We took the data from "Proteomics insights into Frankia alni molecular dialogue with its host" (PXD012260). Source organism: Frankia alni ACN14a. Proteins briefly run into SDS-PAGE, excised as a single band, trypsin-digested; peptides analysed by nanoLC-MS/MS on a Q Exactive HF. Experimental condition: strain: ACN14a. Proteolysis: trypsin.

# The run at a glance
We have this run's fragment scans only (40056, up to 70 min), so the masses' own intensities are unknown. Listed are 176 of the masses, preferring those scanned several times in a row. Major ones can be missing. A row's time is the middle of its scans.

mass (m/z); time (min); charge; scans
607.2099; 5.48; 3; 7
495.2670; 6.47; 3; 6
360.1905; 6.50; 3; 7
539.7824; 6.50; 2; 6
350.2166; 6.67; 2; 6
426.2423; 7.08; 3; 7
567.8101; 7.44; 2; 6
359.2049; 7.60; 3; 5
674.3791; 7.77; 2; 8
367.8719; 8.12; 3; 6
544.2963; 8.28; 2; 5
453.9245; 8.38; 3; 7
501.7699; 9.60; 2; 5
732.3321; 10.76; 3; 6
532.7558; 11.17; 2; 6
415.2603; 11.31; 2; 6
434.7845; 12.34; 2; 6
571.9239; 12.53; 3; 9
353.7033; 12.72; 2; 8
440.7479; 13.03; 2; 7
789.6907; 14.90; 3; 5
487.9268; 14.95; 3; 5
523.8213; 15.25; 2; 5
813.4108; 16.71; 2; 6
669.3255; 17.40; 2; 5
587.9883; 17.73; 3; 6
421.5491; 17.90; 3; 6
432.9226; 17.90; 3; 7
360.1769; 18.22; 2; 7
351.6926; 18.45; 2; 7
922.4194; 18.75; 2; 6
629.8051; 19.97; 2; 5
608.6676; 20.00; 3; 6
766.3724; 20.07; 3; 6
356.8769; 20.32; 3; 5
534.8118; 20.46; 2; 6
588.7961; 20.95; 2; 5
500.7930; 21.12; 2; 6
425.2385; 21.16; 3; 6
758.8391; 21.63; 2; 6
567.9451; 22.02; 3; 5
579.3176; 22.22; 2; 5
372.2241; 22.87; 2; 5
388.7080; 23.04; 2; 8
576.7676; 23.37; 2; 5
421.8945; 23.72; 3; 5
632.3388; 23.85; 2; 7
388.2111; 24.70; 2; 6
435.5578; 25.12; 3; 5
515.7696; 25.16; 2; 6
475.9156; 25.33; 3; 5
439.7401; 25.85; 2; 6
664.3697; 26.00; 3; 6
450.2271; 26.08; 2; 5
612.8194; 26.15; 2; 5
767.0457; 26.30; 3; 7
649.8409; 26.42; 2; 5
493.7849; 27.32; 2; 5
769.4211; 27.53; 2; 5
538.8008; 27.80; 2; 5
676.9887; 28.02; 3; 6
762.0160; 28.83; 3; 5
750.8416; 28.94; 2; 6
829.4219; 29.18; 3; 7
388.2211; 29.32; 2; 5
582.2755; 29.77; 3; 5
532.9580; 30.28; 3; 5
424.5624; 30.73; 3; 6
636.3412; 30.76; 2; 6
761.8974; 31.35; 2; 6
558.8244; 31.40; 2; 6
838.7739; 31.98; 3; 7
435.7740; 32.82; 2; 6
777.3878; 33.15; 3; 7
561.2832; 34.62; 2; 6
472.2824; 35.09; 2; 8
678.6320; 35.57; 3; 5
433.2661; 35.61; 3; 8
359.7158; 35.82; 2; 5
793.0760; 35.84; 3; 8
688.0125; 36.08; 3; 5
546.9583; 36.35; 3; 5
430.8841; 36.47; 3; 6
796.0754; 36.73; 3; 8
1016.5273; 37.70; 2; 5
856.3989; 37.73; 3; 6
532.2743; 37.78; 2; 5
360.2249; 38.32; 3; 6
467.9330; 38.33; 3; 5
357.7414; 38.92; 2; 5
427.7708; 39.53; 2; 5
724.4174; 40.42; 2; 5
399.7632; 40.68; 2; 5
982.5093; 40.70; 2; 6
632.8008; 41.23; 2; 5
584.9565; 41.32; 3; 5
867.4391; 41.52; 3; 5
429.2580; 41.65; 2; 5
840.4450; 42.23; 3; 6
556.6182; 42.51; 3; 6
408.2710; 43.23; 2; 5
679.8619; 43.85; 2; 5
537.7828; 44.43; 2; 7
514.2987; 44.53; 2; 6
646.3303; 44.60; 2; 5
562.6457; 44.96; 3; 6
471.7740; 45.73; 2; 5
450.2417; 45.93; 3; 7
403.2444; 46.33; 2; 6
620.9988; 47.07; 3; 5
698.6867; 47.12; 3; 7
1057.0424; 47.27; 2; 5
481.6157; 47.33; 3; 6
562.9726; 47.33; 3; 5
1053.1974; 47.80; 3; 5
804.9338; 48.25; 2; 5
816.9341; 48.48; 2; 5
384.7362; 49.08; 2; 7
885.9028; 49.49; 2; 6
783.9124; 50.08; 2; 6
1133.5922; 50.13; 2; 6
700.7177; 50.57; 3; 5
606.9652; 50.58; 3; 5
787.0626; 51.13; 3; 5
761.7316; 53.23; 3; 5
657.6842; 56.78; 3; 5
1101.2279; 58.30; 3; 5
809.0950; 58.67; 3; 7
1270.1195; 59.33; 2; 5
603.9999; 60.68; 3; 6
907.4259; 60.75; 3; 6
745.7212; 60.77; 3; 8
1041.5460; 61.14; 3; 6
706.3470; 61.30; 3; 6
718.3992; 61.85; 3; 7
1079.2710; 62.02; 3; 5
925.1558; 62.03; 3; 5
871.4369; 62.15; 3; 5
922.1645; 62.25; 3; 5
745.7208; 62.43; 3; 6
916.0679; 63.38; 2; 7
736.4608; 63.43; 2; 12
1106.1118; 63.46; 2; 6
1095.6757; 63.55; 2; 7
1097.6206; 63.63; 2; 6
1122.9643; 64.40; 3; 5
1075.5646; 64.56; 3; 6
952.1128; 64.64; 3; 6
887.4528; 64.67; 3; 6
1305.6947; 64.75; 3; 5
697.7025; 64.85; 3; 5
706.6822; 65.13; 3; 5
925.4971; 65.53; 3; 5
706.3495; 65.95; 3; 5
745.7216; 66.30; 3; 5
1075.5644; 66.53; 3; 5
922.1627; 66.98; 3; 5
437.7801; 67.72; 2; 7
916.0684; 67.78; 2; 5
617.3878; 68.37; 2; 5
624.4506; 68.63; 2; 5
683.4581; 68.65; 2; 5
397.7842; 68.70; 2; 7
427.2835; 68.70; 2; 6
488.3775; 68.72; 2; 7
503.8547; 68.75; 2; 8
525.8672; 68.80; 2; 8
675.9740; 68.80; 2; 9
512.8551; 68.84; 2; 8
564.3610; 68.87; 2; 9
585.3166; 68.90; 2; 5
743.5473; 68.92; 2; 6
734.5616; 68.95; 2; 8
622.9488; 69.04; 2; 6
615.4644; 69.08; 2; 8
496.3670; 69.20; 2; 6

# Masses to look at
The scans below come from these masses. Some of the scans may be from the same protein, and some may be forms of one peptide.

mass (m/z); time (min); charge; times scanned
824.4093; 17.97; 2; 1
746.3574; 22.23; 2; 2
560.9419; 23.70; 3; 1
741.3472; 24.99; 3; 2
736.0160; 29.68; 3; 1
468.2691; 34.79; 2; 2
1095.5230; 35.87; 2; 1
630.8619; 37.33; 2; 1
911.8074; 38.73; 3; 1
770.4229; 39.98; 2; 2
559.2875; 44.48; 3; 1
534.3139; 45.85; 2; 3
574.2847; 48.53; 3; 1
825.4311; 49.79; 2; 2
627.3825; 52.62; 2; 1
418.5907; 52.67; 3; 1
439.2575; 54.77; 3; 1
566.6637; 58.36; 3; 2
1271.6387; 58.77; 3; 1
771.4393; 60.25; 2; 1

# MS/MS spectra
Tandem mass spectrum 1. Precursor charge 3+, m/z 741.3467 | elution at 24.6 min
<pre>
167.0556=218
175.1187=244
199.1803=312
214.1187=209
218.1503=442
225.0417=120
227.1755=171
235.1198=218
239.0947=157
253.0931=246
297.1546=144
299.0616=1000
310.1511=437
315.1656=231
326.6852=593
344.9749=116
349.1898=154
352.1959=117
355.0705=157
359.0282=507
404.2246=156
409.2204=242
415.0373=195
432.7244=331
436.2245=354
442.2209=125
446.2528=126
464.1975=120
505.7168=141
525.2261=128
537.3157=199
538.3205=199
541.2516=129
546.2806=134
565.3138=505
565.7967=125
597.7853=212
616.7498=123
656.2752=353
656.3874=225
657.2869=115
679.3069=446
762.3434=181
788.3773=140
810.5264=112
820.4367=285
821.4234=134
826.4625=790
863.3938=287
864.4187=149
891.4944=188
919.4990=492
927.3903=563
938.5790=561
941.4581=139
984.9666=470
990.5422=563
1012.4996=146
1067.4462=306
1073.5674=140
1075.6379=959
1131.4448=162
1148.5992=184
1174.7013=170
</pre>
Peptide candidates:
  VNTIHPTGVATGM[+15.9949]TM[+15.9949]NESMAK [confident]
Source protein: Dehydrogenase (FRAAL0356, Q0RTR6)
Peak assignments: b2 at 214.1187, y2 at 218.1503, b3-H2O at 297.1546, b3 at 315.1656, y3 at 349.1898, internal-TIH at 352.1959, y4 at 436.2245, y8++ at 464.1975, a5 at 537.3157, b5 at 565.3138, b12-H2O++ at 565.7967, y11++ at 616.7498, y6 at 679.3069, y7-CH4SO at 762.3434, b8 at 820.4367, y8-CH4SO at 863.3938, b9 at 919.4990, y8 at 927.3903, b10 at 990.5422, y10-CH4SO at 1067.4462, b11-H2O at 1073.5674, y10 at 1131.4448, b12 at 1148.5992
Likely also present: FQGHADPPLDATGR [z=2] - y1 at 175.1187, y4 at 404.2246, b5 at 541.2516, b6 at 656.2752, y10 at 1012.4996

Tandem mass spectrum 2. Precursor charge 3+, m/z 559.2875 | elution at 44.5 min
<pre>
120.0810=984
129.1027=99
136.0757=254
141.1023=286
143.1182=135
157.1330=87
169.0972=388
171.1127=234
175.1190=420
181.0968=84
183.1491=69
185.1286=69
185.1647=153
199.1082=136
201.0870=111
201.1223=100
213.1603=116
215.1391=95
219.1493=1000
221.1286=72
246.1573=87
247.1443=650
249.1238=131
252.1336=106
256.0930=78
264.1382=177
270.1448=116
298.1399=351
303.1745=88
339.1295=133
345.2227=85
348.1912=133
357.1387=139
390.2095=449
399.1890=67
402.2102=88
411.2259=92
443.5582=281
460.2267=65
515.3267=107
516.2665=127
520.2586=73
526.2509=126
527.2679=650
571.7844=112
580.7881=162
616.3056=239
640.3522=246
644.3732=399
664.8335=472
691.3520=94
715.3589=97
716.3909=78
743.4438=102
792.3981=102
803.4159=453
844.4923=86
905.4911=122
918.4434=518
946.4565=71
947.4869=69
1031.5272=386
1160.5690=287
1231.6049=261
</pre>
Peptide candidates:
  VFTPAELDYLHSQR [confident]
Source protein: Pyridoxamine 5'-phosphate oxidase N-terminal domain-containing protein (FRAAL3595, Q0RJS3)
Peak assignments: imm(F) at 120.0810, imm(Y) at 136.0757, internal-PA-CO at 141.1023, internal-PA at 169.0972, internal-TP-CO at 171.1127, y1 at 175.1190, internal-TP-H2O at 181.0968, internal-TP at 199.1082, internal-AE at 201.0870, a2 at 219.1493, internal-FT-CO at 221.1286, b2 at 247.1443, internal-FT at 249.1238, internal-TPA-H2O at 252.1336, y4++ at 264.1382, internal-TPA at 270.1448, internal-PAE at 298.1399, y2 at 303.1745, b3 at 348.1912, y3 at 390.2095, internal-TPAE at 399.1890, y6++ at 402.2102, internal-PAEL at 411.2259, y11+++ at 443.5582, y8++ at 516.2665, internal-PAELD at 526.2509, y4 at 527.2679, y9-H2O++ at 571.7844, y9++ at 580.7881, y10++ at 616.3056, y5 at 640.3522, y11++ at 664.8335, y12++ at 715.3589, y6 at 803.4159, y7 at 918.4434, y8 at 1031.5272, y9 at 1160.5690, y10 at 1231.6049

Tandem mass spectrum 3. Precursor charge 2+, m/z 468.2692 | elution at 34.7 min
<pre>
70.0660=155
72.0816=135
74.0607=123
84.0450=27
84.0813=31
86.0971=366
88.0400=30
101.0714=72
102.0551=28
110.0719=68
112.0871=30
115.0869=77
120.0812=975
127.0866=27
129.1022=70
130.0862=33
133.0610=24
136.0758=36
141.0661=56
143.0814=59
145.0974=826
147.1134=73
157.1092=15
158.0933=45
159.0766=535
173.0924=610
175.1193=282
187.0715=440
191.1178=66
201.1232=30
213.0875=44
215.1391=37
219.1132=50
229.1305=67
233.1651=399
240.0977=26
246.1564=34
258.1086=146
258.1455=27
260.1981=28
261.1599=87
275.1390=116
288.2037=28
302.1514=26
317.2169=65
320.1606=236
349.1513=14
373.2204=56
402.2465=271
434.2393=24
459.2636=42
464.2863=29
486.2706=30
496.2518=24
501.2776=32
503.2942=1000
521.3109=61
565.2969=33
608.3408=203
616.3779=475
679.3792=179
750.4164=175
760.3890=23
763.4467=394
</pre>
Peptide candidates:
  TAFITGVAR [confident]
Source protein: Dehydrogenase (FRAAL0356, Q0RTR6)
Peak assignments: imm(V) at 72.0816, a1 at 74.0607, imm(L/I) at 86.0971, imm(R-NH3) at 112.0871, imm(F) at 120.0812, internal-TG-H2O at 141.0661, a2 at 145.0974, y1-H2O at 157.1092, y1-NH3 at 158.0933, internal-TG at 159.0766, b2 at 173.0924, y1 at 175.1193, internal-AF-CO at 191.1178, internal-IT at 215.1391, internal-AF at 219.1132, y2-NH3 at 229.1305, internal-FI-CO at 233.1651, y2 at 246.1564, internal-TGV at 258.1455, internal-FI at 261.1599, b3-H2O at 302.1514, b3 at 320.1606, y7-H2O++ at 373.2204, y4 at 402.2465, prec-H2O++ at 459.2636, y5-NH3 at 486.2706, y5 at 503.2942, y6 at 616.3779, y7 at 763.4467

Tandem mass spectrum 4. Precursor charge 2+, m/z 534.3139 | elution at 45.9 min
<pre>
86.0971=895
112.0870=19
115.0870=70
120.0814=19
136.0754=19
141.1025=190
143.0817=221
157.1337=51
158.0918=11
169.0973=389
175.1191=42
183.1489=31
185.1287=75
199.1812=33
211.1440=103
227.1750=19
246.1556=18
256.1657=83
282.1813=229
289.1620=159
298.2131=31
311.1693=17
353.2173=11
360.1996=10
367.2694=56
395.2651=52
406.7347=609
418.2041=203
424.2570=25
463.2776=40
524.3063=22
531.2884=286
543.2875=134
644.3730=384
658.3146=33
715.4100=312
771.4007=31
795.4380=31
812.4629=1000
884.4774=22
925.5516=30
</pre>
Peptide candidates:
  AALPALIEGGR [confident]
Source protein: Dehydrogenase (FRAAL0356, Q0RTR6)
Peak assignments: imm(L/I) at 86.0971, imm(R-NH3) at 112.0870, a2 at 115.0870, internal-PA-CO at 141.1025, b2 at 143.0817, internal-AL-CO at 157.1337, y1-NH3 at 158.0918, internal-PA at 169.0973, y1 at 175.1191, internal-LP-CO at 183.1489, internal-AL at 185.1287, internal-LI-CO at 199.1812, internal-LP at 211.1440, internal-LI at 227.1750, b3 at 256.1657, internal-ALP at 282.1813, y3 at 289.1620, internal-ALI at 298.2131, b4 at 353.2173, internal-LPAL at 395.2651, y8++ at 406.7347, y4 at 418.2041, b5 at 424.2570, y9++ at 463.2776, internal-PALIE at 524.3063, y5 at 531.2884, y6 at 644.3730, y7 at 715.4100, y8-NH3 at 795.4380, y8 at 812.4629, y9 at 925.5516

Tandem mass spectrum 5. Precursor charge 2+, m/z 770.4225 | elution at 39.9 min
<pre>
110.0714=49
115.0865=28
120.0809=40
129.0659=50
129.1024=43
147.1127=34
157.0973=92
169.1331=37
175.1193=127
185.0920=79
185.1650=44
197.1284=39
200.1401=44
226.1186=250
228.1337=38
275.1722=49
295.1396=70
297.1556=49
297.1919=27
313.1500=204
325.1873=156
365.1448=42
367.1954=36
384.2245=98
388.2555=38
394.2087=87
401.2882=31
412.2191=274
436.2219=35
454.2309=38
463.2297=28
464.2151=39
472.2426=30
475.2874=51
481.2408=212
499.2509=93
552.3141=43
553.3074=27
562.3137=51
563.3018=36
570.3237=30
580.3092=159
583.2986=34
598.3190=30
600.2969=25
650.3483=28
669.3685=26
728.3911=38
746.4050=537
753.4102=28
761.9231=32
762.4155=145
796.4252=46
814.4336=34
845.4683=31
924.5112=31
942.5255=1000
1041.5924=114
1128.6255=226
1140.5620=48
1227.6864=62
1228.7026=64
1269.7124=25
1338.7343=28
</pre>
Peptide candidates:
  SPQVSVPVPSSSIGAK [confident]
Source protein: Peptidase (FRAAL0640, Q0RSY9)
Peak assignments: internal-GA at 129.0659, y1-H2O at 129.1024, y1 at 147.1127, a2 at 157.0973, internal-VP-CO at 169.1331, b2 at 185.0920, internal-VP at 197.1284, y2-H2O at 200.1401, internal-PQ at 226.1186, internal-QV at 228.1337, y3 at 275.1722, b3-H2O at 295.1396, b3 at 313.1500, internal-PQV at 325.1873, a4 at 384.2245, y4 at 388.2555, b4-H2O at 394.2087, b4 at 412.2191, internal-PSSSI at 472.2426, y5 at 475.2874, b5-H2O at 481.2408, b5 at 499.2509, y6 at 562.3137, a6 at 570.3237, b6-H2O at 580.3092, b6 at 598.3190, y14-H2O++ at 669.3685, y8-H2O at 728.3911, y8 at 746.4050, y9 at 845.4683, y10-H2O at 924.5112, y10 at 942.5255, y11 at 1041.5924, y12 at 1128.6255, y13 at 1227.6864, y14-NH3 at 1338.7343

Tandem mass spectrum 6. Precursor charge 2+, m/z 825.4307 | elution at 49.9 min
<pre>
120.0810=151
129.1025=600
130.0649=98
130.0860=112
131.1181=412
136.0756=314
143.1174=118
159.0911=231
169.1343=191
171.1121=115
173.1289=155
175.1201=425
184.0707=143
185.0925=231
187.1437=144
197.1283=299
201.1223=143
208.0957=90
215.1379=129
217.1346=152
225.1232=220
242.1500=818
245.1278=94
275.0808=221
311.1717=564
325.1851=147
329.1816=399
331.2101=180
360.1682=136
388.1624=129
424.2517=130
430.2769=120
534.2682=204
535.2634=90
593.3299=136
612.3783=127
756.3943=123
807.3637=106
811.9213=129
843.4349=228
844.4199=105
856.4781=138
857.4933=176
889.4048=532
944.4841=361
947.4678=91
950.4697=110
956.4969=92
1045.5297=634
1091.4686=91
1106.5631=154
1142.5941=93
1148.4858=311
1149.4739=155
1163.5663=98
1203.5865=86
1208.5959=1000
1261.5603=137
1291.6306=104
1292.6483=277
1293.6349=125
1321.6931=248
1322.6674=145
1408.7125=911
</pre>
Peptide candidates:
  LQSIYTTSYYVGRV [confident]
Source protein: Peptidase (FRAAL0640, Q0RSY9)
Peak assignments: imm(Y) at 136.0756, internal-SI-CO at 173.1289, internal-SI at 201.1223, b2-NH3 at 225.1232, b2 at 242.1500, b3-H2O at 311.1717, b3 at 329.1816, y3 at 331.2101, b4-H2O at 424.2517, y4 at 430.2769, y7 at 843.4349, y8 at 944.4841, y9 at 1045.5297, y10 at 1208.5959, y12 at 1408.7125

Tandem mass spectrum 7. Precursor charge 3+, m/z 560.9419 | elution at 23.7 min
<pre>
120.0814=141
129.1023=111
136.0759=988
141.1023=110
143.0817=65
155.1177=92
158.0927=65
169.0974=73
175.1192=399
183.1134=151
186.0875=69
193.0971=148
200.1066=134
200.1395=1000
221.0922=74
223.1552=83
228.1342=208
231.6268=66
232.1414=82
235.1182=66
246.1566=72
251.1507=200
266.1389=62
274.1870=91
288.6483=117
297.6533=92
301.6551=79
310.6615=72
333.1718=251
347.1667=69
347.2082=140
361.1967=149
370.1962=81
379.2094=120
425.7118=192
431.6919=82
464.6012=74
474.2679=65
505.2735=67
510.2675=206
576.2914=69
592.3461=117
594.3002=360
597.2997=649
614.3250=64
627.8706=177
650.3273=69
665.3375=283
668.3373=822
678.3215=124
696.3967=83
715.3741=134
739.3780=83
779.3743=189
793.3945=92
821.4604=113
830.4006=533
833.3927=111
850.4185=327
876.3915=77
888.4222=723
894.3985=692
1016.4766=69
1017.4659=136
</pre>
Peptide candidates:
  HLQTNAQGYASYTAR [confident]
Source protein: Peptidase (FRAAL0640, Q0RSY9)
Peak assignments: imm(Y) at 136.0759, y1-NH3 at 158.0927, y1 at 175.1192, internal-NA at 186.0875, internal-GY-CO at 193.0971, internal-GY at 221.0922, a2 at 223.1552, b4-H2O++ at 231.6268, y2 at 246.1566, b2 at 251.1507, b5-H2O++ at 288.6483, b5++ at 297.6533, b6++ at 333.1718, y3 at 347.2082, b3-H2O at 361.1967, b3 at 379.2094, b8++ at 425.7118, y4 at 510.2675, b5-H2O at 576.2914, b5 at 594.3002, y5 at 597.2997, y6-H2O at 650.3273, b6 at 665.3375, y6 at 668.3373, b7 at 793.3945, b8-NH3 at 833.3927, b8 at 850.4185, y8 at 888.4222, y9 at 1016.4766

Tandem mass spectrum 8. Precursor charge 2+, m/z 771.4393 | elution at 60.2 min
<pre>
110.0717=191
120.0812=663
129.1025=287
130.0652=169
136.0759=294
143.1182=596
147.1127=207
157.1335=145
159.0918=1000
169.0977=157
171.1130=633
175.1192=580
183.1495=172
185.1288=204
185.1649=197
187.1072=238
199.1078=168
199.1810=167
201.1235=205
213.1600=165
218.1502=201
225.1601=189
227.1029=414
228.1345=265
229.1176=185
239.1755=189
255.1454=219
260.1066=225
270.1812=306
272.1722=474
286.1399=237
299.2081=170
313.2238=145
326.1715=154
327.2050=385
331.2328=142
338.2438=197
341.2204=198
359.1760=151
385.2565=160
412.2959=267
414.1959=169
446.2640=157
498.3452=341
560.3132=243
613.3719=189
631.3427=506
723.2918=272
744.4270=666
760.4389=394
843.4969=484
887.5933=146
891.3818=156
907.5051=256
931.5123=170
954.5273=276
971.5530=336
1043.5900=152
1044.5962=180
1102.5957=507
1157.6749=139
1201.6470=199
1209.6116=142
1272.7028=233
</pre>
Peptide candidates:
  GLVGLMQVLANDLAK [confident]
Source protein: Dehydrogenase (FRAAL0356, Q0RTR6)
Peak assignments: y1-H2O at 129.1025, a2 at 143.1182, y1 at 147.1127, b2 at 171.1130, y2-NH3 at 201.1235, y2 at 218.1502, b3 at 270.1812, a4 at 299.2081, y3-H2O at 313.2238, b4 at 327.2050, y3 at 331.2328, internal-QVL at 341.2204, internal-MQV at 359.1760, y4 at 446.2640, y6 at 631.3427, y7 at 744.4270, y8 at 843.4969, y9-NH3 at 954.5273, y9 at 971.5530, y10 at 1102.5957, y12 at 1272.7028

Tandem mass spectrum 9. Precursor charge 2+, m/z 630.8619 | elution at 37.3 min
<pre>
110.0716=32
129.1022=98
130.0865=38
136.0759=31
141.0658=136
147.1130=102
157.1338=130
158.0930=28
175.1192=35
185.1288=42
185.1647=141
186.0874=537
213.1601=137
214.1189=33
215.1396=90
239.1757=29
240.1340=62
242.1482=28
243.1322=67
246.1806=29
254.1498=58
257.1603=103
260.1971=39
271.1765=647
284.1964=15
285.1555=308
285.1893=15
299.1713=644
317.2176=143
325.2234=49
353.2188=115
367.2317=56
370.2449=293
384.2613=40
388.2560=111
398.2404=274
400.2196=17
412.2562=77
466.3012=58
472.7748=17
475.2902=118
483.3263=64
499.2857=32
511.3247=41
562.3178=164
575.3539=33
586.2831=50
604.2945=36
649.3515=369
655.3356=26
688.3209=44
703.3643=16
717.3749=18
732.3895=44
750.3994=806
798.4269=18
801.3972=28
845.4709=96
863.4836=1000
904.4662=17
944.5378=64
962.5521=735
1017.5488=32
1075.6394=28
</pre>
Peptide candidates:
  GGAIVLTSSSAGLK [confident]
Source protein: Dehydrogenase (FRAAL0356, Q0RTR6)
Peak assignments: y1-H2O at 129.1022, y1-NH3 at 130.0865, y1 at 147.1130, internal-AI-CO at 157.1338, a3 at 158.0930, internal-AI at 185.1288, internal-IV-CO at 185.1647, b3 at 186.0874, internal-IV at 213.1601, internal-LT at 215.1396, internal-GAI at 242.1482, y2 at 260.1971, a4 at 271.1765, internal-AIV at 284.1964, b4 at 299.1713, y3 at 317.2176, y4-H2O at 370.2449, y4 at 388.2560, b5 at 398.2404, y10-H2O++ at 472.7748, y5 at 475.2902, a6 at 483.3263, b6 at 511.3247, y6 at 562.3178, y7 at 649.3515, y8-H2O at 732.3895, y8 at 750.3994, y9-H2O at 845.4709, y9 at 863.4836, y10-H2O at 944.5378, y10 at 962.5521, y11 at 1075.6394

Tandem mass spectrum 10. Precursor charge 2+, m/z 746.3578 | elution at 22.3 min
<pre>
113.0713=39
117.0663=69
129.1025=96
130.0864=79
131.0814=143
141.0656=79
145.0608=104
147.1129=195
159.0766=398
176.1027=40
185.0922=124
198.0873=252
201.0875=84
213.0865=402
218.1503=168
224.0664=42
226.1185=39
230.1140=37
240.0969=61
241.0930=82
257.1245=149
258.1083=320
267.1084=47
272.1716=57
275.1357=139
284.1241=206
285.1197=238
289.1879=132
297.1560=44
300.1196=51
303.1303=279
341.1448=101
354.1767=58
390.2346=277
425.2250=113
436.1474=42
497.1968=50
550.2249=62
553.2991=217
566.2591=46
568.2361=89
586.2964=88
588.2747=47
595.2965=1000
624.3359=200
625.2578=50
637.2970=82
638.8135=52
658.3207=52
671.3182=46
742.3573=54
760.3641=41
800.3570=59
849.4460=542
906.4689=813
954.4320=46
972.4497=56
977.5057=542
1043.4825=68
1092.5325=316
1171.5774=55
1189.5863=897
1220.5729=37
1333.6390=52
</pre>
Peptide candidates:
  GTGSPDAGPQAYTAAK [confident]
Source protein: Dehydrogenase (FRAAL0356, Q0RTR6)
Peak assignments: internal-GS-CO at 117.0663, y1-H2O at 129.1025, y1-NH3 at 130.0864, a2 at 131.0814, b2-H2O at 141.0656, internal-GS at 145.0608, y1 at 147.1129, b2 at 159.0766, internal-SP at 185.0922, b3-H2O at 198.0873, internal-PD at 213.0865, y2 at 218.1503, internal-PQ at 226.1185, a4 at 275.1357, internal-PDA at 284.1241, b4-H2O at 285.1197, y3 at 289.1879, internal-PQA at 297.1560, internal-SPD at 300.1196, b4 at 303.1303, internal-PDAG at 341.1448, internal-AGPQ at 354.1767, y4 at 390.2346, y8++ at 425.2250, b6-H2O at 497.1968, y5 at 553.2991, internal-PDAGPQ at 566.2591, b7-H2O at 568.2361, y12-H2O++ at 586.2964, y12++ at 595.2965, y6 at 624.3359, b8-H2O at 625.2578, y13++ at 638.8135, y14-H2O++ at 658.3207, y8 at 849.4460, y9 at 906.4689, y10 at 977.5057, y11 at 1092.5325, y12-H2O at 1171.5774, y12 at 1189.5863, y14 at 1333.6390

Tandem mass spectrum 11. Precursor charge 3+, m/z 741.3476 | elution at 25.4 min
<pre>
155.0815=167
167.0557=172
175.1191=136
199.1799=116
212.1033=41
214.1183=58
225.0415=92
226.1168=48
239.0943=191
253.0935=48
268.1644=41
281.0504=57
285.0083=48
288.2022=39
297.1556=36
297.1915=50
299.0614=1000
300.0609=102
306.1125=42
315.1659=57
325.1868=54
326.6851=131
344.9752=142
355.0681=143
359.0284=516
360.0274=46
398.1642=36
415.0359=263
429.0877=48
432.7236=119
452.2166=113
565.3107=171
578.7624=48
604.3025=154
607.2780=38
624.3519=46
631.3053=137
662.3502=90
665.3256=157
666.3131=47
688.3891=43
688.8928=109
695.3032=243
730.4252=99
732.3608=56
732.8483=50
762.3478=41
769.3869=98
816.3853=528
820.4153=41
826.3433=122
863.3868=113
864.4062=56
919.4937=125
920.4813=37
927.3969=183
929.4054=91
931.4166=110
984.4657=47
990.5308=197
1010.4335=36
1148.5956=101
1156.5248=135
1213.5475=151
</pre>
Same precursor as scan 1. A modification may sit on another residue here, which would move the fragments between the two sites. The peaks in common include that scan's b2, b3, b5, b9, b10, b12 and y8.
Peptide candidates:
  VNTIHPTGVATGM[+15.9949]TMNESM[+15.9949]AK [confident]
Source protein: Dehydrogenase (FRAAL0356, Q0RTR6)
Peak assignments: b2 at 214.1183, b3-H2O at 297.1556, b3 at 315.1659, y4 at 452.2166, b5 at 565.3107, y6-CH4SO at 631.3053, b6 at 662.3502, y6 at 695.3032, y7-CH4SO at 762.3478, b8 at 820.4153, y7 at 826.3433, y8-CH4SO at 863.3868, b9 at 919.4937, y8 at 927.3969, b10 at 990.5308, y9-CH4SO at 1010.4335, b12 at 1148.5956

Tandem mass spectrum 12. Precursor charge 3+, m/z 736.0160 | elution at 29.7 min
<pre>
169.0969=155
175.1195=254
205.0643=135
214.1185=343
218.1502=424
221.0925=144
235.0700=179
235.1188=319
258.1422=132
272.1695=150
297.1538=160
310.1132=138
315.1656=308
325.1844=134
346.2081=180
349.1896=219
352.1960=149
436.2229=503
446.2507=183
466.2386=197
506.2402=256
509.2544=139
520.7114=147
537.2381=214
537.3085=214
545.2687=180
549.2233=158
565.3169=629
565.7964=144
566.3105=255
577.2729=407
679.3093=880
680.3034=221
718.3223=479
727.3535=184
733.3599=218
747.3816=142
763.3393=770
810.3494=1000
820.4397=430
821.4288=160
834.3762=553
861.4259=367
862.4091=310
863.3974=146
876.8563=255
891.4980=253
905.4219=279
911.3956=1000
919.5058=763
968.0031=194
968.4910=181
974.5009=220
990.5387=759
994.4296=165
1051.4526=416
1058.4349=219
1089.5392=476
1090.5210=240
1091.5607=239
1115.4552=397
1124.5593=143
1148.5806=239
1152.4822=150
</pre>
Relative to scan 1, the neutral mass is about 15.99 Da lighter. Recurring here: scan 1's b5, b8, b9, b10, y2, y3, y4 and y6. Shifted by that mass: scan 1's y8 to 911.3956, y10 to 1115.4552.
Peptide candidates:
  VNTIHPTGVATGM[+15.9949]TMNESMAK [confident]
Source protein: Dehydrogenase (FRAAL0356, Q0RTR6)
Peak assignments: internal-GM[+15.9949] at 205.0643, b2 at 214.1185, y2 at 218.1502, internal-HP at 235.1188, b3-H2O at 297.1538, b3 at 315.1656, y3 at 349.1896, internal-TIH at 352.1960, y4 at 436.2229, internal-NTIH at 466.2386, y9-H2O++ at 520.7114, y10-H2O++ at 549.2233, b5 at 565.3169, b12-H2O++ at 565.7964, y6 at 679.3093, y7 at 810.3494, b8 at 820.4397, y8 at 911.3956, b9 at 919.5058, b10 at 990.5387, y9-CH4SO at 994.4296, y10-CH4SO at 1051.4526, y9 at 1058.4349, y10 at 1115.4552

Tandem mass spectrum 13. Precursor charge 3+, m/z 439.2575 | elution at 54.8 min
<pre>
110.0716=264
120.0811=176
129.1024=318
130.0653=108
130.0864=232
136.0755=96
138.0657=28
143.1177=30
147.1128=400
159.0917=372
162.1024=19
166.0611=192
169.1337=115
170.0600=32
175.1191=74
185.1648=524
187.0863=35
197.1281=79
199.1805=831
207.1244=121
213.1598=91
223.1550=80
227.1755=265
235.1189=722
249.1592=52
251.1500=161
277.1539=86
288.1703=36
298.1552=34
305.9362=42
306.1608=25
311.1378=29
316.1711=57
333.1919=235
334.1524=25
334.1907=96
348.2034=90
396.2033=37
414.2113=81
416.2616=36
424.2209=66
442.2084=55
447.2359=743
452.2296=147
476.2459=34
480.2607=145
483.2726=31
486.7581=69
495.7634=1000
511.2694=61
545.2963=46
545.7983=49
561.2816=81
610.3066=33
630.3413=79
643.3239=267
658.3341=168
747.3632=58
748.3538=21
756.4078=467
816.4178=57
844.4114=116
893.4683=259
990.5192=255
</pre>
Peptide candidates:
  LLVPHLYFWK [confident]
Source protein: Oxidoreductase molybdopterin-binding domain-containing protein (FRAAL4914, Q0RG34)
Peak assignments: imm(H) at 110.0716, imm(F) at 120.0811, y1-H2O at 129.1024, y1-NH3 at 130.0864, imm(Y) at 136.0755, y1 at 147.1128, imm(W) at 159.0917, internal-VP-CO at 169.1337, internal-LV-CO at 185.1648, internal-VP at 197.1281, a2 at 199.1805, internal-PH-CO at 207.1244, internal-LV at 213.1598, internal-HL-CO at 223.1550, b2 at 227.1755, internal-PH at 235.1189, internal-LY-CO at 249.1592, internal-HL at 251.1500, internal-LY at 277.1539, internal-FW-CO at 306.1608, internal-YF at 311.1378, y2 at 333.1919, internal-FW at 334.1524, internal-PHL at 348.2034, internal-HLY at 414.2113, internal-LYF at 424.2209, y6++ at 447.2359, y3 at 480.2607, y7++ at 495.7634, internal-PHLY at 511.2694, y8++ at 545.2963, y8++ isotope at 545.7983, internal-HLYF at 561.2816, internal-LYFW at 610.3066, y4 at 643.3239, internal-PHLYF at 658.3341, y5 at 756.4078, internal-PHLYFW at 844.4114, y6 at 893.4683, y7 at 990.5192

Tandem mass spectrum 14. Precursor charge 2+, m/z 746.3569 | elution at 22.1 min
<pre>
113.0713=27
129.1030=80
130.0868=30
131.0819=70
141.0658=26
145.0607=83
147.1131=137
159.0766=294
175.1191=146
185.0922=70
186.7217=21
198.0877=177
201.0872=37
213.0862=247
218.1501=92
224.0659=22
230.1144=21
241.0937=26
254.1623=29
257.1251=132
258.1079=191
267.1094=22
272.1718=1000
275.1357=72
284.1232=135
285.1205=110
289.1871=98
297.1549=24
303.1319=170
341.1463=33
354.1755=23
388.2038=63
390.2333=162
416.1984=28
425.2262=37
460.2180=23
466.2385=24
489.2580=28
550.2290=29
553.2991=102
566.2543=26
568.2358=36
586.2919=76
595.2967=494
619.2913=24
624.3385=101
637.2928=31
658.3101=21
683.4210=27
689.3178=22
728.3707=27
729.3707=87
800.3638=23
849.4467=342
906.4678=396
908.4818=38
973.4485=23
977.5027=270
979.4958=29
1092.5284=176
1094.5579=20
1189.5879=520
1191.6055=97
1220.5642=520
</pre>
The same precursor as scan 10 and at about the same time. Recurring here: scan 10's y6, y8, y8++, y9, y10, y11, y12 and y12++.
Peptide candidates:
  GTGSPDAGPQAYTAAK [confident]
Source protein: Dehydrogenase (FRAAL0356, Q0RTR6)
Peak assignments: y1-H2O at 129.1030, y1-NH3 at 130.0868, a2 at 131.0819, b2-H2O at 141.0658, internal-GS at 145.0607, y1 at 147.1131, b2 at 159.0766, internal-SP at 185.0922, b3-H2O at 198.0877, internal-PD at 213.0862, y2 at 218.1501, a4 at 275.1357, internal-PDA at 284.1232, b4-H2O at 285.1205, y3 at 289.1871, internal-PQA at 297.1549, b4 at 303.1319, internal-PDAG at 341.1463, internal-AGPQ at 354.1755, y4 at 390.2333, y8++ at 425.2262, internal-PQAY at 460.2180, y10++ at 489.2580, y5 at 553.2991, internal-PDAGPQ at 566.2543, b7-H2O at 568.2358, y12-H2O++ at 586.2919, y12++ at 595.2967, y6 at 624.3385, y8 at 849.4467, y9 at 906.4678, y10 at 977.5027, y11 at 1092.5284, y12 at 1189.5879

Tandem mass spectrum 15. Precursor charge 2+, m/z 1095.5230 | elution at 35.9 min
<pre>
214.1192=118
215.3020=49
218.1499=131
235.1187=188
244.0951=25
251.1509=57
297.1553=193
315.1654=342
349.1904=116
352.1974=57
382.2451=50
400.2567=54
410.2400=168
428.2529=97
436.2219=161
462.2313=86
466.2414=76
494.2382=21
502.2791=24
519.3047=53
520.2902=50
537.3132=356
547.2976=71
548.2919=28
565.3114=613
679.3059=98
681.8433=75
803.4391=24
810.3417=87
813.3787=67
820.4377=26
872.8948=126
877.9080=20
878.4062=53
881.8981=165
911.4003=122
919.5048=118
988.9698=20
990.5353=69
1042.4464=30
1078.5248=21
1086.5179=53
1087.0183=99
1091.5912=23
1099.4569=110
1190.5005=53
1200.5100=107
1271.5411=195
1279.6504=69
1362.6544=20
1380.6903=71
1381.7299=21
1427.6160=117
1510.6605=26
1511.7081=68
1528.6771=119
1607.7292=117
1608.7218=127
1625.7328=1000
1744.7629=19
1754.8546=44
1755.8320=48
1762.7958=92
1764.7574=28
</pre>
Compared with scan 12, the neutral mass is about 15.99 Da lighter. Shared peaks include that scan's b9, b10, y2, y3, y4, y6, y7 and y8. Shifted by that mass: that scan's y9 to 1042.4464, y10 to 1099.4569.
Peptide candidates:
  VNTIHPTGVATGMTMNESMAK [confident]
Source protein: Dehydrogenase (FRAAL0356, Q0RTR6)
Peak assignments: b2 at 214.1192, y2 at 218.1499, internal-HP at 235.1187, internal-NE at 244.0951, internal-IH at 251.1509, b3-H2O at 297.1553, b3 at 315.1654, y3 at 349.1904, internal-TIH at 352.1974, a4 at 400.2567, b4-H2O at 410.2400, b4 at 428.2529, y4 at 436.2219, internal-NTIH at 466.2414, a5 at 537.3132, b5-H2O at 547.2976, b5-NH3 at 548.2919, b5 at 565.3114, y6 at 679.3059, b14-H2O++ at 681.8433, y7 at 810.3417, b16++ at 813.3787, b8 at 820.4377, y17-H2O++ at 872.8948, b17++ at 877.9080, y17++ at 881.8981, y8 at 911.4003, b9 at 919.5048, y19++ at 988.9698, b10 at 990.5353, y9 at 1042.4464, prec-H2O++ at 1086.5179, prec-NH3++ at 1087.0183, b11 at 1091.5912, y10 at 1099.4569, y11 at 1200.5100, y12 at 1271.5411, b13 at 1279.6504, b14 at 1380.6903, y14 at 1427.6160, y15-H2O at 1510.6605, b15 at 1511.7081, y15 at 1528.6771, y16-H2O at 1607.7292, b16-NH3 at 1608.7218, y16 at 1625.7328, y17-H2O at 1744.7629, b17 at 1754.8546, y17 at 1762.7958

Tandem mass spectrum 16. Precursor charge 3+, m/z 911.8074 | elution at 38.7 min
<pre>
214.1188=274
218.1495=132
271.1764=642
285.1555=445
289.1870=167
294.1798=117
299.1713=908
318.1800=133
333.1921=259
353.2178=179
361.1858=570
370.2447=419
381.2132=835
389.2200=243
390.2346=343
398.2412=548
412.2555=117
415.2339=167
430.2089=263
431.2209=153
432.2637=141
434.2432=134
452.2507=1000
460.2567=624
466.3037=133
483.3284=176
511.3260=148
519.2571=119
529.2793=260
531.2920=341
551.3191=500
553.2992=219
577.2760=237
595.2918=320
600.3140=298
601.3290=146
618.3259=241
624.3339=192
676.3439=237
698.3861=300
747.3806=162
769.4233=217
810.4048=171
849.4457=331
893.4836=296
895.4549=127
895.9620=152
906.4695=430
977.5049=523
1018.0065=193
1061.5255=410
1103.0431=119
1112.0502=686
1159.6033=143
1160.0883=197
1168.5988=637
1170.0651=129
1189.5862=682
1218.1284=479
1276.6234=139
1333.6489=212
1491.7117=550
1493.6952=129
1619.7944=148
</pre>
Against scan 10, this peptide measures about 1241.70 Da heavier. Recurring here: that scan's y5, y6, y8, y9, y10, y12, y12++ and y14.
Peptide candidates:
  GGAIVLTSSSAGLKGTGSPDAGPQAYTAAK [confident]
Source protein: Dehydrogenase (FRAAL0356, Q0RTR6)
Peak assignments: y2 at 218.1495, y3-H2O at 271.1764, y3 at 289.1870, b4 at 299.1713, a5 at 370.2447, y4 at 390.2346, b5 at 398.2412, a6 at 483.3284, b6 at 511.3260, y5 at 553.2992, y12++ at 595.2918, y6 at 624.3339, y17++ at 810.4048, y8 at 849.4457, y19++ at 895.4549, y19++ isotope at 895.9620, y9 at 906.4695, y10 at 977.5049, y22++ at 1018.0065, y23++ at 1061.5255, y24-H2O++ at 1103.0431, y24++ at 1112.0502, y25-NH3++ at 1160.0883, y25++ at 1168.5988, y12 at 1189.5862, y26++ at 1218.1284, y13 at 1276.6234, y14 at 1333.6489, y16 at 1491.7117, y17 at 1619.7944

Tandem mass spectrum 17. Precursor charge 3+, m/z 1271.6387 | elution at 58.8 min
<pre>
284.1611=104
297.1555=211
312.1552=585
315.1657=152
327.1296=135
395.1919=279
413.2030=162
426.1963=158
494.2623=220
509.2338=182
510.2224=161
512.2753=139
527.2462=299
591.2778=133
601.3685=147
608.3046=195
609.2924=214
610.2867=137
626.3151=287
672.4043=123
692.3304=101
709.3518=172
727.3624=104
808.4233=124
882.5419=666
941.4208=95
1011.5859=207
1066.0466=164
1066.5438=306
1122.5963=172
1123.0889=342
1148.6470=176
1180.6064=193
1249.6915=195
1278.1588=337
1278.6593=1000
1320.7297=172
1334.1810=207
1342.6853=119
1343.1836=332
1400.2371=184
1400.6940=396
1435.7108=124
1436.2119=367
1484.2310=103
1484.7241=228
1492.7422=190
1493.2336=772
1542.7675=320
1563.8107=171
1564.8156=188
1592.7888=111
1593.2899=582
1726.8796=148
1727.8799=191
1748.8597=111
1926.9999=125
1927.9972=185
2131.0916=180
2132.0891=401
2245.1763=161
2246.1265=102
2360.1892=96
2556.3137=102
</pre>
Peptide candidates:
  VTNPDVTVNADEPVDIGFSLYN[+0.9840]EATHEPLANQLVK at M+2 [probable]
Source protein: Peptidase (FRAAL0640, Q0RSY9)
Peak assignments: b3-H2O at 297.1555, internal-PDV at 312.1552, b3 at 315.1657, internal-NPD at 327.1296, b4-NH3 at 395.1919, internal-PDVT at 413.2030, b5-H2O at 509.2338, b5-NH3 at 510.2224, internal-PDVTV at 512.2753, b5 at 527.2462, y5 at 601.3685, b6-H2O at 608.3046, b6-NH3 at 609.2924, b6 at 626.3151, y6 at 672.4043, b7-H2O at 709.3518, b7 at 727.3624, b8-H2O at 808.4233, y8 at 882.5419, y9 at 1011.5859, y19++ at 1066.5438, y20++ at 1123.0889, y10 at 1148.6470, y21++ at 1180.6064, y11 at 1249.6915, y23++ at 1278.6593, y12 at 1320.7297, y24-H2O++ at 1334.1810, y24++ at 1343.1836, y25++ at 1400.6940, y26++ at 1436.2119, y27-H2O++ at 1484.2310, y27-NH3++ at 1484.7241, y27++ at 1493.2336, y28++ at 1542.7675, y14 at 1564.8156, y29++ at 1593.2899, y15 at 1727.8799, y32++ at 1748.8597, y17 at 1927.9972, y19 at 2132.0891, y20 at 2245.1763, y21 at 2360.1892, y23 at 2556.3137

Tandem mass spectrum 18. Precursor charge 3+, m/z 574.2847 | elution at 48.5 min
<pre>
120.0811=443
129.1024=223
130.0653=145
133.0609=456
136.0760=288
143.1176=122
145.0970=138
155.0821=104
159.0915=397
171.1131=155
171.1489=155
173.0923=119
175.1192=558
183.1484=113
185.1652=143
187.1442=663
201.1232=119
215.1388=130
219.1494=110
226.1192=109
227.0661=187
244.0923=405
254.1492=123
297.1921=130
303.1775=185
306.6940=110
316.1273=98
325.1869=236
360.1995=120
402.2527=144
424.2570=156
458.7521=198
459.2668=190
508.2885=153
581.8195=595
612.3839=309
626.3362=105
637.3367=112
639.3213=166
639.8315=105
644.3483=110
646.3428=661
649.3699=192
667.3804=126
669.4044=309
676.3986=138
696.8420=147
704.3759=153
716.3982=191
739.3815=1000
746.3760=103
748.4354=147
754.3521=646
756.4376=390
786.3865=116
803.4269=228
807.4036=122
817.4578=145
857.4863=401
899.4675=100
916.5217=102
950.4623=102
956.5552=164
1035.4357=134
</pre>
Peptide candidates:
  DQWEFVITNEAGRR [confident]
Source protein: Oxidoreductase molybdopterin-binding domain-containing protein (FRAAL4914, Q0RG34)
Peak assignments: imm(F) at 120.0811, imm(W) at 159.0915, y1 at 175.1192, b2-NH3 at 227.0661, b2 at 244.0923, y8++ at 458.7521, y9++ at 508.2885, y10++ at 581.8195, y11-H2O++ at 637.3367, y11++ at 646.3428, y12++ at 739.3815, y7-NH3 at 786.3865, y8-NH3 at 899.4675

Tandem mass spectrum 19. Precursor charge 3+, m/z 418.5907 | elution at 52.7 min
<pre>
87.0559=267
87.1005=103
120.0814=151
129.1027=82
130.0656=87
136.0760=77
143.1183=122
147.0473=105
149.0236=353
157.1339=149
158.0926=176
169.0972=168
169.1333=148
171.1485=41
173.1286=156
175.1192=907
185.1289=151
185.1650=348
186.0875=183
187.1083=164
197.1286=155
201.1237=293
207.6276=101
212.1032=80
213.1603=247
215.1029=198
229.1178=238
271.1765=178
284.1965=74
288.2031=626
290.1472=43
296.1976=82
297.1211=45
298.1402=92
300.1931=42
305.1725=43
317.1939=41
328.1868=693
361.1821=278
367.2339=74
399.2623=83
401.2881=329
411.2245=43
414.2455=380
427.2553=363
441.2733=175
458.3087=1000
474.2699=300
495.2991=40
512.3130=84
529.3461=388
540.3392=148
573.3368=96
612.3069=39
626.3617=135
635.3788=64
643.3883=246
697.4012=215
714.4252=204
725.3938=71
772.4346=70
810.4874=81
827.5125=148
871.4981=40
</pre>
Peptide candidates:
  VDIVIANAGIIR [confident]
Source protein: Dehydrogenase (FRAAL0356, Q0RTR6)
Peak assignments: imm(N) at 87.0559, internal-IA-CO at 157.1339, y1-NH3 at 158.0926, y1 at 175.1192, internal-IA at 185.1289, internal-IV-CO at 185.1650, internal-AN at 186.0875, a2 at 187.1083, internal-DI-CO at 201.1237, internal-IV at 213.1603, b2 at 215.1029, internal-DI at 229.1178, y2-NH3 at 271.1765, internal-VIA at 284.1965, y2 at 288.2031, a3 at 300.1931, b3 at 328.1868, a4 at 399.2623, y3 at 401.2881, b4 at 427.2553, internal-DIVI at 441.2733, y4 at 458.3087, y5 at 529.3461, b5 at 540.3392, y6-NH3 at 626.3617, y6 at 643.3883, y7-NH3 at 697.4012, y7 at 714.4252, y8-NH3 at 810.4874, y8 at 827.5125

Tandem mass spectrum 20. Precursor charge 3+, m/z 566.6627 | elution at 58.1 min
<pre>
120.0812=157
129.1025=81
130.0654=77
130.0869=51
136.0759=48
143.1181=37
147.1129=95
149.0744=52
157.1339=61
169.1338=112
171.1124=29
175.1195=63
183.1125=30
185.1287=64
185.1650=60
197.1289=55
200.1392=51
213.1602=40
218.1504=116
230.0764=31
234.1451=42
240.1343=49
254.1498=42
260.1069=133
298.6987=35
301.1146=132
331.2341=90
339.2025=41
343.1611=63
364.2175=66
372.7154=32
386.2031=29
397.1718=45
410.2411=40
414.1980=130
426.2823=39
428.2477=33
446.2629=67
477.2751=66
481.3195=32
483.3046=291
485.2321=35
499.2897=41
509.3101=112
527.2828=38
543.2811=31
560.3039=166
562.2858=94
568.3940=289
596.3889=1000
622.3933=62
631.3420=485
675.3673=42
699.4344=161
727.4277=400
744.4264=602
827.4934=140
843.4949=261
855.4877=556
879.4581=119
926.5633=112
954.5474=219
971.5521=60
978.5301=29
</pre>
Compared with scan 8, this peptide measures about 156.10 Da heavier. Recurring here: scan 8's y1, y2, y3, y4, y6, y7, y8 and y9. Moved by the same mass: scan 8's b3 to 426.2823 (b4 here), b4 to 483.3046 (b5 here).
Peptide candidates:
  RGLVGLMQVLANDLAK [confident]
Source protein: Dehydrogenase (FRAAL0356, Q0RTR6)
Peak assignments: y1-H2O at 129.1025, y1-NH3 at 130.0869, internal-GL-CO at 143.1181, y1 at 147.1129, internal-LA-CO at 157.1339, internal-GL at 171.1124, internal-LA at 185.1287, internal-LV-CO at 185.1650, y2-H2O at 200.1392, internal-LV at 213.1602, y2 at 218.1504, internal-ND at 230.0764, internal-MQ at 260.1069, b6++ at 298.6987, internal-AND at 301.1146, y3 at 331.2341, internal-NDL at 343.1611, b7++ at 364.2175, y7++ at 372.7154, internal-LAND at 414.1980, b4 at 426.2823, b8++ at 428.2477, y4 at 446.2629, y9-H2O++ at 477.2751, b5 at 483.3046, y5-NH3 at 543.2811, y5 at 560.3039, a6 at 568.3940, b6 at 596.3889, y6 at 631.3420, b13-H2O++ at 675.3673, a7 at 699.4344, b7 at 727.4277, y7 at 744.4264, a8 at 827.4934, y8 at 843.4949, b8 at 855.4877, a9 at 926.5633, b9 at 954.5474, y9 at 971.5521

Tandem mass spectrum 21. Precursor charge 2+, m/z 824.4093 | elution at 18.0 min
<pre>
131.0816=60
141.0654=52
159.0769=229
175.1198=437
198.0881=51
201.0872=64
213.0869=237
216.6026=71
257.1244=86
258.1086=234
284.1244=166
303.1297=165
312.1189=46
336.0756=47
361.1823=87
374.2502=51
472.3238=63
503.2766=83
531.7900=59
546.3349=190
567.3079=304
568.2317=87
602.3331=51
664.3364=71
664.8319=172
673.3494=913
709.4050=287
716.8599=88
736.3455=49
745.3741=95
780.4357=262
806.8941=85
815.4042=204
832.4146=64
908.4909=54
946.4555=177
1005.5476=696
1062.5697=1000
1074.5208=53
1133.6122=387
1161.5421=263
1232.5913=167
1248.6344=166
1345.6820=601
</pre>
Relative to scan 10, this peptide measures about 156.10 Da heavier. Recurring here: scan 10's b2 and b4. Moved by the same mass: scan 10's y2 to 374.2502 (y3 here), y4 to 546.3349 (y5 here), y5 to 709.4050 (y6 here), y6 to 780.4357 (y7 here), y8 to 1005.5476 (y9 here).
Peptide candidates:
  GTGSPDAGPQAYTAAKR [confident]
Source protein: Dehydrogenase (FRAAL0356, Q0RTR6)
Peak assignments: a2 at 131.0816, b2-H2O at 141.0654, b2 at 159.0769, y1 at 175.1198, b3-H2O at 198.0881, internal-PD at 213.0869, internal-PDA at 284.1244, b4 at 303.1297, y3 at 374.2502, y9++ at 503.2766, y10++ at 531.7900, y5 at 546.3349, y11++ at 567.3079, b7-H2O at 568.2317, y13-H2O++ at 664.3364, y13-NH3++ at 664.8319, y13++ at 673.3494, y6 at 709.4050, y14++ at 716.8599, y15++ at 745.3741, y7 at 780.4357, prec-H2O++ at 815.4042, y8 at 908.4909, y9 at 1005.5476, y10 at 1062.5697, y11 at 1133.6122, y12 at 1248.6344, y13 at 1345.6820

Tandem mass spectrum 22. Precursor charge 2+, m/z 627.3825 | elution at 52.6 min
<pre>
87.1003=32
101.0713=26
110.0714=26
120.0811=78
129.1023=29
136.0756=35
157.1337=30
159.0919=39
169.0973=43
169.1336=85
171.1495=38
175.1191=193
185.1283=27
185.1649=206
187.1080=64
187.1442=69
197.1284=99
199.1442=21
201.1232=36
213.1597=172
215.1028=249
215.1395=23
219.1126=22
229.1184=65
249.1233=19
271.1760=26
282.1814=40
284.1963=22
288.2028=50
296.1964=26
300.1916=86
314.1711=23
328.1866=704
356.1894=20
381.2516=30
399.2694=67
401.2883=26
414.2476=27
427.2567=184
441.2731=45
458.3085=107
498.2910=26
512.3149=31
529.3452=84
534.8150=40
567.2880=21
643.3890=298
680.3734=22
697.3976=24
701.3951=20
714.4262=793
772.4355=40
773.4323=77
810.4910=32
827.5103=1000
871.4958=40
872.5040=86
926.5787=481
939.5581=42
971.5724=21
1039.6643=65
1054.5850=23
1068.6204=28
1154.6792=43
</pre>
The same neutral mass as scan 19, at another charge and at about the same time. Shared peaks include scan 19's y1, y2, y3, y4, y5, y6, y7 and y8.
Peptide candidates:
  VDIVIANAGIIR [confident]
Source protein: Dehydrogenase (FRAAL0356, Q0RTR6)
Peak assignments: internal-IA-CO at 157.1337, y1 at 175.1191, internal-IA at 185.1283, internal-IV-CO at 185.1649, a2 at 187.1080, internal-DI-CO at 201.1232, internal-IV at 213.1597, b2 at 215.1028, internal-DI at 229.1184, y2-NH3 at 271.1760, internal-VIA at 284.1963, y2 at 288.2028, a3 at 300.1916, b3 at 328.1866, y3 at 401.2883, b4 at 427.2567, internal-DIVI at 441.2731, y4 at 458.3085, y5-NH3 at 512.3149, y5 at 529.3452, y6 at 643.3890, y7-NH3 at 697.3976, y7 at 714.4262, y8-NH3 at 810.4910, y8 at 827.5103, y9 at 926.5787, y10 at 1039.6643, y11 at 1154.6792

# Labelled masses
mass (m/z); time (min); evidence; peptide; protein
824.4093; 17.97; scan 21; GTGSPDAGPQAYTAAKR; Dehydrogenase (Q0RTR6)
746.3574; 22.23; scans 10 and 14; GTGSPDAGPQAYTAAK; Dehydrogenase (Q0RTR6)
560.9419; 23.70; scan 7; HLQTNAQGYASYTAR; Peptidase (Q0RSY9)
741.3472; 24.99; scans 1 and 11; VNTIHPTGVATGM[+15.9949]TM[+15.9949]NESMAK; Dehydrogenase (Q0RTR6)
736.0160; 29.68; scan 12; VNTIHPTGVATGM[+15.9949]TMNESMAK; Dehydrogenase (Q0RTR6)
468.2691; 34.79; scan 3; TAFITGVAR; Dehydrogenase (Q0RTR6)
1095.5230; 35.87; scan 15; VNTIHPTGVATGMTMNESMAK; Dehydrogenase (Q0RTR6)
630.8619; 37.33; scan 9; GGAIVLTSSSAGLK; Dehydrogenase (Q0RTR6)
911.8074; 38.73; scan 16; GGAIVLTSSSAGLKGTGSPDAGPQAYTAAK; Dehydrogenase (Q0RTR6)
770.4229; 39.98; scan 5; SPQVSVPVPSSSIGAK; Peptidase (Q0RSY9)
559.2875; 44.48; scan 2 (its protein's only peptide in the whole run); VFTPAELDYLHSQR; Pyridoxamine 5'-phosphate oxidase N-terminal domain-containing protein (Q0RJS3) (rests on one peptide)
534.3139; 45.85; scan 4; AALPALIEGGR; Dehydrogenase (Q0RTR6)
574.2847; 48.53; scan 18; DQWEFVITNEAGRR; Oxidoreductase molybdopterin-binding domain-containing protein (Q0RG34)
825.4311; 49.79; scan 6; LQSIYTTSYYVGRV; Peptidase (Q0RSY9)
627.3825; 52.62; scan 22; VDIVIANAGIIR; Dehydrogenase (Q0RTR6)
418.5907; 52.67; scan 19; VDIVIANAGIIR; Dehydrogenase (Q0RTR6)
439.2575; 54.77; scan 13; LLVPHLYFWK; Oxidoreductase molybdopterin-binding domain-containing protein (Q0RG34)
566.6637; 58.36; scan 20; RGLVGLMQVLANDLAK; Dehydrogenase (Q0RTR6)
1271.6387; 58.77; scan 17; VTNPDVTVNADEPVDIGFSLYN[+0.9840]EATHEPLANQLVK at M+2; Peptidase (Q0RSY9)
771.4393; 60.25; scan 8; GLVGLMQVLANDLAK; Dehydrogenase (Q0RTR6)

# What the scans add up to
- Scans 1, 3, 4, 8, 9, 10, 11, 12, 14, 15, 16, 19, 20, 21 and 22: 10 peptides of Dehydrogenase (FRAAL0356, Q0RTR6). These scans cover residues 36-44, 124-135, 163-219 and 224-244 of its 299 residues.
- Scans 5, 6, 7 and 17: 4 peptides of Peptidase (FRAAL0640, Q0RSY9). These scans cover residues 77-111, 125-139, 194-209 and 306-319 of its 319 residues.
- Scans 13 and 18: 2 peptides of Oxidoreductase molybdopterin-binding domain-containing protein (FRAAL4914, Q0RG34). These scans cover residues 46-59 and 154-163 of its 202 residues.